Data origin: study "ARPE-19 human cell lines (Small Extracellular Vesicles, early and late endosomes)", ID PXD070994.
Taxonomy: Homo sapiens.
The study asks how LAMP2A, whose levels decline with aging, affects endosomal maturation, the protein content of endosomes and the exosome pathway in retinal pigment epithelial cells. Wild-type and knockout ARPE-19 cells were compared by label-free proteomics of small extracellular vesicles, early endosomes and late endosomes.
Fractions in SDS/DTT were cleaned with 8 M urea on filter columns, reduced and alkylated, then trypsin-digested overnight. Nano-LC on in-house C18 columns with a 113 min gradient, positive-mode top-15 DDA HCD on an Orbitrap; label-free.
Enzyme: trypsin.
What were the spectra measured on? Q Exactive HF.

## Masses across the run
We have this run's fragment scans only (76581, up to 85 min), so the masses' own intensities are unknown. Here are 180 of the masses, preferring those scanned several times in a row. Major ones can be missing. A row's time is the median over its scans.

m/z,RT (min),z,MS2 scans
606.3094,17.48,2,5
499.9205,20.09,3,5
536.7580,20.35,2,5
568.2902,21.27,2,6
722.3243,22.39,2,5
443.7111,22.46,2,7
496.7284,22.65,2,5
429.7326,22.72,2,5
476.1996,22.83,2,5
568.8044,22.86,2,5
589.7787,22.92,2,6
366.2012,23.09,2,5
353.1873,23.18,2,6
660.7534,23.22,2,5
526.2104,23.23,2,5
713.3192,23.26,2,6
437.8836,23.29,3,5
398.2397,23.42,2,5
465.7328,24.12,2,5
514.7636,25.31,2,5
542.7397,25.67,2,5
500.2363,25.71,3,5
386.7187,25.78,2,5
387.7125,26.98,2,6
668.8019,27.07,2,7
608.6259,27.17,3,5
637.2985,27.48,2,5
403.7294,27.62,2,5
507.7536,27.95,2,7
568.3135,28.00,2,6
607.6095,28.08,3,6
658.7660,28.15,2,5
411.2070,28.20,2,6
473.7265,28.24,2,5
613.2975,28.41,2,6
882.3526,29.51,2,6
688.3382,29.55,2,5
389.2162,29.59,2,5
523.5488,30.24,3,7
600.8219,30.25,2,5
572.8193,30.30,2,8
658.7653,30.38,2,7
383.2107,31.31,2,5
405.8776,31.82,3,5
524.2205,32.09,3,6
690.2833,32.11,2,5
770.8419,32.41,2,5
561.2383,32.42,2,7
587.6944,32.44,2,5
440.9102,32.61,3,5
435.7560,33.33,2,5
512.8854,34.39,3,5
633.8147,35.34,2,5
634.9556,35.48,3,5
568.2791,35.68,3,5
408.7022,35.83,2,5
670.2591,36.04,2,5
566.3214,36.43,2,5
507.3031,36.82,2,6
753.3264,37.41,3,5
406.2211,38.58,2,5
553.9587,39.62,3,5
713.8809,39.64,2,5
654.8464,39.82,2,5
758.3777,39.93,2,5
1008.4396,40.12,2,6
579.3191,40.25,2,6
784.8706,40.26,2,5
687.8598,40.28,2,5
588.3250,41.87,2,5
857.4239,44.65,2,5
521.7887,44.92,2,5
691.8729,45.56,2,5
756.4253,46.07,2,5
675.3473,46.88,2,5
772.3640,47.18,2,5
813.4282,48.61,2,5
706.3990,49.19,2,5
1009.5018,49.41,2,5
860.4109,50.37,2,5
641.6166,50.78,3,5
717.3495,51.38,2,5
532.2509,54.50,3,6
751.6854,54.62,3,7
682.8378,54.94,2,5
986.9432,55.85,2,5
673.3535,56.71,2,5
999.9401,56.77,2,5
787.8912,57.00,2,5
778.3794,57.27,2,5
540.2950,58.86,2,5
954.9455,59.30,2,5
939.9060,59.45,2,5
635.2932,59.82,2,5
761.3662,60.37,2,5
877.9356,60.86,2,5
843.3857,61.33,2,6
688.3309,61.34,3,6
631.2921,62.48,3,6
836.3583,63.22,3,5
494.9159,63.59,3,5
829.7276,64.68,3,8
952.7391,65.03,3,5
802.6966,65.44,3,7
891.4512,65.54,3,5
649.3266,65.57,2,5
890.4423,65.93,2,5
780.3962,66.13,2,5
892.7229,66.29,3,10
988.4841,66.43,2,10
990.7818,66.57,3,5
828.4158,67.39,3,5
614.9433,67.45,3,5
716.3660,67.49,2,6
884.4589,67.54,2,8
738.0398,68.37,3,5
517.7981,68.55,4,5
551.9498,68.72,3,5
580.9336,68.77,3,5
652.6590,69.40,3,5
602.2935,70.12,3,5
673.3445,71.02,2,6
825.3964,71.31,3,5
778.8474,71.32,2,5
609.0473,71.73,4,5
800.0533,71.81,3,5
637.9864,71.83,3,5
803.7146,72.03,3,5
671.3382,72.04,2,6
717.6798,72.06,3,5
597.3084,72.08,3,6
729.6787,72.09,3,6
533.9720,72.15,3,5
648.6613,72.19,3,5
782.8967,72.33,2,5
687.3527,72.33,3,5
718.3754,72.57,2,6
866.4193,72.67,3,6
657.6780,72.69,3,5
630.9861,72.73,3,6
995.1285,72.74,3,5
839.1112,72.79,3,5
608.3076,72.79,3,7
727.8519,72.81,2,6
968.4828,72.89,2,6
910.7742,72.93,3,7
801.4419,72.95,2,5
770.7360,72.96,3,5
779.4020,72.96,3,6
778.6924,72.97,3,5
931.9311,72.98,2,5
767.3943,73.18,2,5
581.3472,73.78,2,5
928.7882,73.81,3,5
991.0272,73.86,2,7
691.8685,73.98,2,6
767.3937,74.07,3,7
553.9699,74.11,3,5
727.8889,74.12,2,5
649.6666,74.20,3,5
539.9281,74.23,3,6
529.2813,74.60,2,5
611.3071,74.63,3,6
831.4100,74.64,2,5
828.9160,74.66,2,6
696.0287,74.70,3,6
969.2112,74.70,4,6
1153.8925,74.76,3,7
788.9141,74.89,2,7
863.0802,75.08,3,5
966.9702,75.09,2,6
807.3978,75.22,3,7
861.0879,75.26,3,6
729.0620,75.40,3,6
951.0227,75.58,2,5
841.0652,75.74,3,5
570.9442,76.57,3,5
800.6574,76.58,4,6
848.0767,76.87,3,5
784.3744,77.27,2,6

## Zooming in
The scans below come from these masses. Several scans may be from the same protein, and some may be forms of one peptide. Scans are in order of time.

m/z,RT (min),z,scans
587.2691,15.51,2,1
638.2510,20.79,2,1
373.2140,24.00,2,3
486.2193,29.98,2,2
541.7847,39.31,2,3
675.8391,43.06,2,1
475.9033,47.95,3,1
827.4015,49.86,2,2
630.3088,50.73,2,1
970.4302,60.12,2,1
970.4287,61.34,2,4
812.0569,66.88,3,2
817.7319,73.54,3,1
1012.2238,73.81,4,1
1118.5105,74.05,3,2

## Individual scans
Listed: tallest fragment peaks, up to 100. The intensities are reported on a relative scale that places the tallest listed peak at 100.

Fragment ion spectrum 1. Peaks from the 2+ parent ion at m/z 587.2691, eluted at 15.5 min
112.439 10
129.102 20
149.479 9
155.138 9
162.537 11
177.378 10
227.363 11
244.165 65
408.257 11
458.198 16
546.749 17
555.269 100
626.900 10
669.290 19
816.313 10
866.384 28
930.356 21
Matches:
1) GRDEPNM(ox)NPK (90%)
Source protein: Myoferlin (MYOF, Q9NZM1) (or a close relative)
Identified fragments: y1-H2O = 129.102, y2 = 244.165, b4 = 458.198, prec-CH4SO++ = 555.269, b6 = 669.290, b8 = 930.356

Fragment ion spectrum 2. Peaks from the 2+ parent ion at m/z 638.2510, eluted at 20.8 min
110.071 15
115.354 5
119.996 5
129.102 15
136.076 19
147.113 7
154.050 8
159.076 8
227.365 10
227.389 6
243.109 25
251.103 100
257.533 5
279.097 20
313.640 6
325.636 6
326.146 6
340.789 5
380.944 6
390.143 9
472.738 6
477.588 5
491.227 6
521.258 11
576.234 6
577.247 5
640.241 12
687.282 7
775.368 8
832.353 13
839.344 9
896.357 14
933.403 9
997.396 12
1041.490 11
Matches:
1) DYTGAQSYM(ox)HS (99%)
Source protein: Isoform 3 of Myelin protein zero-like protein 1 (MPZL1, O95297-3)
Identified fragments: imm H = 110.071, imm Y = 136.076, int TG = 159.076, y2 = 243.109, a2 = 251.103, b2 = 279.097, y3-CH4SO = 326.146, y3 = 390.143, y5 = 640.241, y8-CH4SO = 832.353, y7 = 839.344, y8 = 896.357, y9-CH4SO = 933.403, y9 = 997.396

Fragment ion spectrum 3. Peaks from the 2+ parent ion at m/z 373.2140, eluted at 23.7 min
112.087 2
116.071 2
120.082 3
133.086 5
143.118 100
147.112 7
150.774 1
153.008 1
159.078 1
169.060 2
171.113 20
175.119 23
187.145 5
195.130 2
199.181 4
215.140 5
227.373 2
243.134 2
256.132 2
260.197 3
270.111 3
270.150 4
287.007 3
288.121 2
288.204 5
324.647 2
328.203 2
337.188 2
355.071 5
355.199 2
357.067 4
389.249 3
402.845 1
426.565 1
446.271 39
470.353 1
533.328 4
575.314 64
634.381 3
Matches:
1) GLEGTIR (95%)
Source protein: Protein Niban 1 (NIBAN1, Q9BZQ8) (or a close relative)
Identified fragments: imm R-NH3 = 112.087, a2 = 143.118, b2 = 171.113, y1 = 175.119, int TI-CO = 187.145, int TI = 215.140, int LE = 243.134, int EGT-H2O = 270.111, int EGT = 288.121, y2 = 288.204, y3 = 389.249, y4 = 446.271, y5 = 575.314

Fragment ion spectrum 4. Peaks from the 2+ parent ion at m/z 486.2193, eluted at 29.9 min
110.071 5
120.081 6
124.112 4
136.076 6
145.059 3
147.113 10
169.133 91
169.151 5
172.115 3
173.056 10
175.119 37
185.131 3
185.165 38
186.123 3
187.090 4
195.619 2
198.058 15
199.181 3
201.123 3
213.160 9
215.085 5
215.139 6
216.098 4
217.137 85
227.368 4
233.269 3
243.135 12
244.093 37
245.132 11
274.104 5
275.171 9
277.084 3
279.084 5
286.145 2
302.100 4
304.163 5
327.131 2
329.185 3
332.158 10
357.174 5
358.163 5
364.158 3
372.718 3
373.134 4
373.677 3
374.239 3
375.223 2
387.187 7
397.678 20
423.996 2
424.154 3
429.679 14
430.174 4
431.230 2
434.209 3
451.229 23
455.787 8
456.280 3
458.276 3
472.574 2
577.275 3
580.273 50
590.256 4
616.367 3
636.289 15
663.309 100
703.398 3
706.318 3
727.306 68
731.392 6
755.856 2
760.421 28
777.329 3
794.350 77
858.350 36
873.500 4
Matches:
1) IMM(ox)EFER (99%)
Source protein: Charged multivesicular body protein 2a (CHMP2A, O43633)
Identified fragments: imm F = 120.081, y1 = 175.119, a2 = 217.137, b2 = 245.132, y2 = 304.163, y5-CH4SO++ = 332.158, y5++ = 364.158, y6-CH4SO++ = 397.678, int M(ox)EF = 424.154, y6++ = 429.679, y3-NH3 = 434.209, y3 = 451.229, y4 = 580.273, y5-CH4SO = 663.309, y5 = 727.306, y6-CH4SO = 794.350, y6 = 858.350

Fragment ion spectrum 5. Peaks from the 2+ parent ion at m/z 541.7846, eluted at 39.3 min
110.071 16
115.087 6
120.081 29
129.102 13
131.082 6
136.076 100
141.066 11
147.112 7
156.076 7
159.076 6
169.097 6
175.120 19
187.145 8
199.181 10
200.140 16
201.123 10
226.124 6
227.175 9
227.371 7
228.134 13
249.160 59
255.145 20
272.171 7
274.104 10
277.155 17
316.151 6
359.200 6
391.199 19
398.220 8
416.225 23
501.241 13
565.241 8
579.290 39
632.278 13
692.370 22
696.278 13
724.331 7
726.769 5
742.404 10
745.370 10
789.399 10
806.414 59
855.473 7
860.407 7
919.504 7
Matches:
1) YLNLYGSPR (70%)
2) YINLYGSPR (30%)
Source protein: Myoferlin (MYOF, Q9NZM1) (or a close relative)
Identified fragments (best match): imm Y = 136.076, y1 = 175.120, int LN-CO = 200.140, int LN = 228.134, a2 = 249.160, y2-NH3 = 255.145, y2 = 272.171, b2 = 277.155, y3 = 359.200, b3 = 391.199, y4-H2O = 398.220, y4 = 416.225, y5 = 579.290, y6 = 692.370, y7-NH3 = 789.399, y7 = 806.414, y8 = 919.504

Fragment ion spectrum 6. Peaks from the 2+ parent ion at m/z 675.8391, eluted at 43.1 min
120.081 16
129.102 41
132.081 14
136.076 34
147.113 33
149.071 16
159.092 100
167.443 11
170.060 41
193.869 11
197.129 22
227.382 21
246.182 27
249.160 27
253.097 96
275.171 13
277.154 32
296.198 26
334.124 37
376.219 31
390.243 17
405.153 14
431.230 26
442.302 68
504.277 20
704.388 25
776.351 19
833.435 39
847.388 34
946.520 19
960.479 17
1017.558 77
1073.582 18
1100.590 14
Matches:
1) WM(ox)ALESLQTQK (99%)
Source protein: Hepatocyte growth factor receptor (MET, P08581)
Identified fragments: y1-H2O = 129.102, y1 = 147.113, imm W = 159.092, y2 = 275.171, b2 = 334.124, y3 = 376.219, b3 = 405.153, y4 = 504.277, y6 = 704.388, y7 = 833.435, y8 = 946.520, y9 = 1017.558, y10-CH4SO = 1100.590

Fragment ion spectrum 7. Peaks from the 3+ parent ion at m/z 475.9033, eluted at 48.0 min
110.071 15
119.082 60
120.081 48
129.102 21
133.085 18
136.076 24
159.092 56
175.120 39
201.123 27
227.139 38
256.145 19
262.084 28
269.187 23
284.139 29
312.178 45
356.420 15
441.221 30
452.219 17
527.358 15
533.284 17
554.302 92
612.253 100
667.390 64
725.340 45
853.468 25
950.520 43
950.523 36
Matches:
1) TC(cam)VDPWLLEHR (99%)
Source protein: E3 ubiquitin-protein ligase RNF128 (RNF128, Q8TEB7)
Identified fragments: imm H = 110.071, imm W = 159.092, y1 = 175.120, int PW-CO = 256.145, b2 = 262.084, int PW = 284.139, y2 = 312.178, y3 = 441.221, y8++ = 533.284, y4 = 554.302, y5 = 667.390, y6 = 853.468, y7 = 950.520

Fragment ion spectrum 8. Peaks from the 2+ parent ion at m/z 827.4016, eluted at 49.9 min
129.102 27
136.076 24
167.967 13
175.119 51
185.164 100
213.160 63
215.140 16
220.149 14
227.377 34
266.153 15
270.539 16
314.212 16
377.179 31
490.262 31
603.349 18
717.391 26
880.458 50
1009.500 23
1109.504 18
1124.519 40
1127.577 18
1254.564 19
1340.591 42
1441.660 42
Matches:
1) VLTSEDEYNLLSDR (99%)
Source protein: Protein Niban 1 (NIBAN1, Q9BZQ8)
Identified fragments: imm Y = 136.076, y1 = 175.119, a2 = 185.164, b2 = 213.160, int LT = 215.140, b3 = 314.212, y3 = 377.179, y4 = 490.262, y5 = 603.349, y6 = 717.391, y7 = 880.458, y8 = 1009.500, y9 = 1124.519, y11 = 1340.591, y12 = 1441.660

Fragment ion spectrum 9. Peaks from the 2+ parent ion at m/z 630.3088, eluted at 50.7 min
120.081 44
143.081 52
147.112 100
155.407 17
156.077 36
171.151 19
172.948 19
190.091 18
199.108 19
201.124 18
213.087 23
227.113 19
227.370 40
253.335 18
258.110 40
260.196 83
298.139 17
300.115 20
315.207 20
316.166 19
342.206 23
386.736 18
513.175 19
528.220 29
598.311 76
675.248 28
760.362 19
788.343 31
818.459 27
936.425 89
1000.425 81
Matches:
1) C(pyrocam)RLDM(ox)IPDLK (70%)
Source protein: Myoferlin (MYOF, Q9NZM1), if the peptide is right
Identified fragments: y1 = 147.112, y2 = 260.196, b2 = 300.115, b4 = 528.220, prec-CH4SO++ = 598.311, b5 = 675.248, b6 = 788.343, b8-CH4SO = 936.425, b8 = 1000.425

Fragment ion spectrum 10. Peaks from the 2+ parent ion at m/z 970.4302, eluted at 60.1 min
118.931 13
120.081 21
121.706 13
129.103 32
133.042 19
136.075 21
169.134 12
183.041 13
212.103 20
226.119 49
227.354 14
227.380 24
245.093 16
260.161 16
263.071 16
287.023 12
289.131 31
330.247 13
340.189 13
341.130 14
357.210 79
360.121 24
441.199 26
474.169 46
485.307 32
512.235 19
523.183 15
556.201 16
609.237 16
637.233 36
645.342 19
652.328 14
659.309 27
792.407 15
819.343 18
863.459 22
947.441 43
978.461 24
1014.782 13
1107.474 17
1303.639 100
Matches:
1) NPM(ox)DYPVEDAFC(cam)KPQL (99%)
Source protein: Retinoic acid-induced protein 3 (GPRC5A, Q8NFJ5)
Identified fragments: imm F = 120.081, imm C(cam) = 133.042, imm Y = 136.075, b2 = 212.103, int PQ = 226.119, y2 = 260.161, int M(ox)D = 263.071, y3-NH3 = 340.189, b3-H2O = 341.130, y3 = 357.210, int PM(ox)D = 360.121, int PVED = 441.199, b4 = 474.169, y4 = 485.307, int PVEDA = 512.235, int PM(ox)DY = 523.183, a5 = 609.237, b5 = 637.233, y5 = 645.342, y11++ = 652.328, int PVEDAF = 659.309, y6 = 792.407, y7 = 863.459, y8 = 978.461, y11 = 1303.639

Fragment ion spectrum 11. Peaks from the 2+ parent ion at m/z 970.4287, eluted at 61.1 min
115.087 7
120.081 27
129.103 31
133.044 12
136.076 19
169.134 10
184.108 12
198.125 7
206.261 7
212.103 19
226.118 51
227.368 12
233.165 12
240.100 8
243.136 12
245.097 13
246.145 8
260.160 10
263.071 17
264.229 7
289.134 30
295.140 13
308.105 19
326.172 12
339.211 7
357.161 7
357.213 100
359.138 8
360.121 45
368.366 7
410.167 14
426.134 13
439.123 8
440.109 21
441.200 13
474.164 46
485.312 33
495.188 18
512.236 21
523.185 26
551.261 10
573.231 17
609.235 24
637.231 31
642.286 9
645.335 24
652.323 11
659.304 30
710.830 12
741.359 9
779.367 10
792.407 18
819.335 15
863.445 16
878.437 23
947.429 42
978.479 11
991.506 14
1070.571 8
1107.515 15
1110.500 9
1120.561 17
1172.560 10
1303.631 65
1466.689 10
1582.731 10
The same precursor as scan 10. Recurring here: scan 10's y3, y4, y5, y6, y7, y8, y11 and y11++.
Matches:
1) NPM(ox)DYPVEDAFC(cam)KPQL (99%)
Source protein: Retinoic acid-induced protein 3 (GPRC5A, Q8NFJ5)
Identified fragments: imm F = 120.081, imm C(cam) = 133.044, imm Y = 136.076, a2 = 184.108, b2 = 212.103, y2-NH3 = 243.136, y2 = 260.160, b3-CH4SO = 295.140, int PVE = 326.172, y3 = 357.213, b3 = 359.138, int PM(ox)D = 360.121, b4-CH4SO = 410.167, int M(ox)DY = 426.134, int PVED = 441.200, b4 = 474.164, y4 = 485.312, int PVEDA = 512.236, int PM(ox)DY = 523.185, b5-CH4SO = 573.231, a5 = 609.235, b5 = 637.231, y5 = 645.335, y11++ = 652.323, int PVEDAF = 659.304, y6 = 792.407, y7 = 863.445, y8 = 978.479, y9 = 1107.515, y11 = 1303.631, y12 = 1466.689

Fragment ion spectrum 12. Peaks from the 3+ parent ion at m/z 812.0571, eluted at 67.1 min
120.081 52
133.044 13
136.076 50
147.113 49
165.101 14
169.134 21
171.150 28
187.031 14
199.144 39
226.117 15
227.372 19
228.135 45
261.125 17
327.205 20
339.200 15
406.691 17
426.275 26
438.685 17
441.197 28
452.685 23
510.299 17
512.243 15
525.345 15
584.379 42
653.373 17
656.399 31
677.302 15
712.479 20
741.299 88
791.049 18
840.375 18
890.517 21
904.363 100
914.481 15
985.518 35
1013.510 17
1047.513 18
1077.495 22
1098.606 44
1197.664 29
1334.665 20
Matches:
1) (pyro)-QRNPM(ox)DYPVEDAFC(cam)KPQLVK (90%)
Source protein: Retinoic acid-induced protein 3 (GPRC5A, Q8NFJ5)
Identified fragments: imm F = 120.081, imm C(cam) = 133.044, imm Y = 136.076, y1 = 147.113, int PQ = 226.117, int YP = 261.125, int PVED = 441.197, b7++ = 452.685, y5 = 584.379, b6-CH4SO = 677.302, y6 = 712.479, b6 = 741.299, b7 = 904.363, y11 = 1334.665

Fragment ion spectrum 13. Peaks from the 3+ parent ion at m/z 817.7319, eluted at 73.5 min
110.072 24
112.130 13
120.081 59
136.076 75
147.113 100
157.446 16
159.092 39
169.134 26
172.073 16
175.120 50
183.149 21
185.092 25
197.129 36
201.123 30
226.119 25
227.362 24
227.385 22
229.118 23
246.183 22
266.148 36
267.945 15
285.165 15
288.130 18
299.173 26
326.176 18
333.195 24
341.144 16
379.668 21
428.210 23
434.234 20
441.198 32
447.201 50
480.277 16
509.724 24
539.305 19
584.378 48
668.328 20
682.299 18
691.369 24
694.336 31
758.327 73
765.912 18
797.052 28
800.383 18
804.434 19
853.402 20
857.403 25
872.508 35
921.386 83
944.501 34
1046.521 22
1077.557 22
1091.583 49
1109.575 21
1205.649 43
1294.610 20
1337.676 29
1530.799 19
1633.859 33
Against scan 12, this peptide measures about 17.02 Da heavier. Shared peaks include that scan's y1 and y5. Moved by the same mass: scan 12's b6 to 758.327, b7 to 921.386.
Matches:
1) QRNPM(ox)DYPVEDAFC(cam)KPQLVK (90%)
Source protein: Retinoic acid-induced protein 3 (GPRC5A, Q8NFJ5)
Identified fragments: imm F = 120.081, imm Y = 136.076, y1 = 147.113, y2 = 246.183, b2 = 285.165, b6++ = 379.668, int PVED = 441.198, b8++ = 509.724, y5 = 584.378, b6 = 758.327, y13++ = 765.912, y7 = 872.508, b7 = 921.386, y10 = 1205.649, y13 = 1530.799

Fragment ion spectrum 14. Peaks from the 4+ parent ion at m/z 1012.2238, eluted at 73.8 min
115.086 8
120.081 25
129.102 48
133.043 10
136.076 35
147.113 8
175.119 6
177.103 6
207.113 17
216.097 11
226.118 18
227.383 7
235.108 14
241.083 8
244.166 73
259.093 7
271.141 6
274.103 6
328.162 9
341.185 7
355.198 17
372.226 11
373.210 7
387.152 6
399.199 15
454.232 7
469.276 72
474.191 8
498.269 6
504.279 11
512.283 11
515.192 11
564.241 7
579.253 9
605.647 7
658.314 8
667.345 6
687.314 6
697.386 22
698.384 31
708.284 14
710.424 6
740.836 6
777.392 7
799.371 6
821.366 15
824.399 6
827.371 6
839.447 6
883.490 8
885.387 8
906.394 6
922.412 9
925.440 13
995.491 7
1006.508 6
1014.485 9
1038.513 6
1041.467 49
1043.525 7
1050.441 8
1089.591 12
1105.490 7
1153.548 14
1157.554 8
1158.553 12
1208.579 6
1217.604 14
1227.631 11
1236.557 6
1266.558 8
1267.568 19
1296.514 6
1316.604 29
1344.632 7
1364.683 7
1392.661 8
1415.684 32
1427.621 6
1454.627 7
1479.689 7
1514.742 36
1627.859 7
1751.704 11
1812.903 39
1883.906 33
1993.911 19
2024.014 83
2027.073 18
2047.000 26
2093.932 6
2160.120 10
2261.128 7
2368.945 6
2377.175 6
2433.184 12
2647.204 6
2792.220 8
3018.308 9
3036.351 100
Matches:
1) AYSQEEITQGFEETGDTLYAPYSTHFQLQNQPPQK (90%)
Source protein: Retinoic acid-induced protein 3 (GPRC5A, Q8NFJ5)
Identified fragments: imm F = 120.081, y1-H2O = 129.102, imm Y = 136.076, y1 = 147.113, a2 = 207.113, b2 = 235.108, int TGD = 274.103, y3-NH3 = 355.198, y3 = 372.226, int QEE = 387.152, y4 = 469.276, b6 = 708.284, b7 = 821.366, y7 = 839.447, b8 = 922.412, y21-NH3++ = 1208.579, y10 = 1227.631, b11-H2O = 1236.557, y11 = 1364.683, y15 = 1812.903, y17 = 2047.000, y18 = 2160.120, y19 = 2261.128, y21 = 2433.184

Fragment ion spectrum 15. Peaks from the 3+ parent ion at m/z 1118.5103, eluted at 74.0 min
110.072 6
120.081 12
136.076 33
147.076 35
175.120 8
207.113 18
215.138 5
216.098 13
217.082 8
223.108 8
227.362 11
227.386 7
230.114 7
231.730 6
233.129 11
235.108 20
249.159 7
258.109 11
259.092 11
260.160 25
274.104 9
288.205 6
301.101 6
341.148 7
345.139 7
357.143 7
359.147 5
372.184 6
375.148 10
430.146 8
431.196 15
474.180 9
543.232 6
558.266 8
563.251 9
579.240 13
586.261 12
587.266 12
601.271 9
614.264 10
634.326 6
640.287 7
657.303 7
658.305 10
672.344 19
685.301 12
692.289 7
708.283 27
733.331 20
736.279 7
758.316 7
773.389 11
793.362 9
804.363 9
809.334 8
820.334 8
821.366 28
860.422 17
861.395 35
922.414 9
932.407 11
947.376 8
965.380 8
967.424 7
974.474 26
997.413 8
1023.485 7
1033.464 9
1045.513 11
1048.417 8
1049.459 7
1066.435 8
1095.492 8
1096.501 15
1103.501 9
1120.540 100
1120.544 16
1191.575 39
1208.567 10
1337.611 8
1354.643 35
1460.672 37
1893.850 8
Relative to scan 14, this peptide measures about 692.36 Da lighter. Recurring here: scan 14's b2, b6, b7 and b8. Shifted by that mass: scan 14's y15 to 1120.544 (y9 here), y17 to 1354.643 (y11 here).
Matches:
1) AYSQEEITQGFEETGDTLYAPYSTHFQLQ (99%)
Source protein: Retinoic acid-induced protein 3 (GPRC5A, Q8NFJ5)
Identified fragments: imm H = 110.072, imm F = 120.081, imm Y = 136.076, y1 = 147.076, a2 = 207.113, b2 = 235.108, y2 = 260.160, int TGD = 274.104, int SQE = 345.139, int TGDT = 375.148, int SQEE = 474.180, b5 = 579.240, int PYSTH = 586.261, y5 = 672.344, b6 = 708.283, int PYSTHF = 733.331, y6 = 773.389, b7 = 821.366, y7 = 860.422, b8 = 922.414, y8 = 1023.485, y9 = 1120.544, y10 = 1191.575, y11-NH3 = 1337.611, y11 = 1354.643

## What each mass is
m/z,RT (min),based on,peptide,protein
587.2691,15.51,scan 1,GRDEPNM(ox)NPK,MYOF (or a close relative)
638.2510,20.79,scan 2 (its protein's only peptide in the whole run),DYTGAQSYM(ox)HS,MPZL1 (rests on one peptide)
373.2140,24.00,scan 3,GLEGTIR,NIBAN1 (or a close relative)
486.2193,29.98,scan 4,IMM(ox)EFER,CHMP2A
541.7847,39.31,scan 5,YLNLYGSPR (I or L uncertain),MYOF (or a close relative)
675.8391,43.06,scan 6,WM(ox)ALESLQTQK,MET
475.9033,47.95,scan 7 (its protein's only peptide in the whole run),TC(cam)VDPWLLEHR,RNF128 (rests on one peptide)
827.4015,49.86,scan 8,VLTSEDEYNLLSDR,NIBAN1
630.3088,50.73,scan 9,C(pyrocam)RLDM(ox)IPDLK (uncertain),"MYOF, if the peptide is right"
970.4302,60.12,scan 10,NPM(ox)DYPVEDAFC(cam)KPQL,GPRC5A
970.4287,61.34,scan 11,NPM(ox)DYPVEDAFC(cam)KPQL,GPRC5A
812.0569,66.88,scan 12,(pyro)-QRNPM(ox)DYPVEDAFC(cam)KPQLVK,GPRC5A
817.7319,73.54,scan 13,QRNPM(ox)DYPVEDAFC(cam)KPQLVK,GPRC5A
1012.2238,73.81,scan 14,AYSQEEITQGFEETGDTLYAPYSTHFQLQNQPPQK,GPRC5A
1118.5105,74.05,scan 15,AYSQEEITQGFEETGDTLYAPYSTHFQLQ,GPRC5A

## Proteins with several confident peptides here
- Scans 1 and 5: 2 peptides of Myoferlin (MYOF, Q9NZM1). These scans cover residues 503-511 and 1986-1995 of its 2061 residues. Each could also come from a close relative. Scan 9 may belong here too.
- Scans 3 and 8: 2 peptides of Protein Niban 1 (NIBAN1, Q9BZQ8). These scans cover residues 125-138 and 304-310 of its 928 residues. 1 of the peptides could also come from a close relative.
- Scans 10, 11, 12, 13, 14 and 15: 4 peptides of Retinoic acid-induced protein 3 (GPRC5A, Q8NFJ5). These scans cover residues 271-290 and 299-333 of its 357 residues.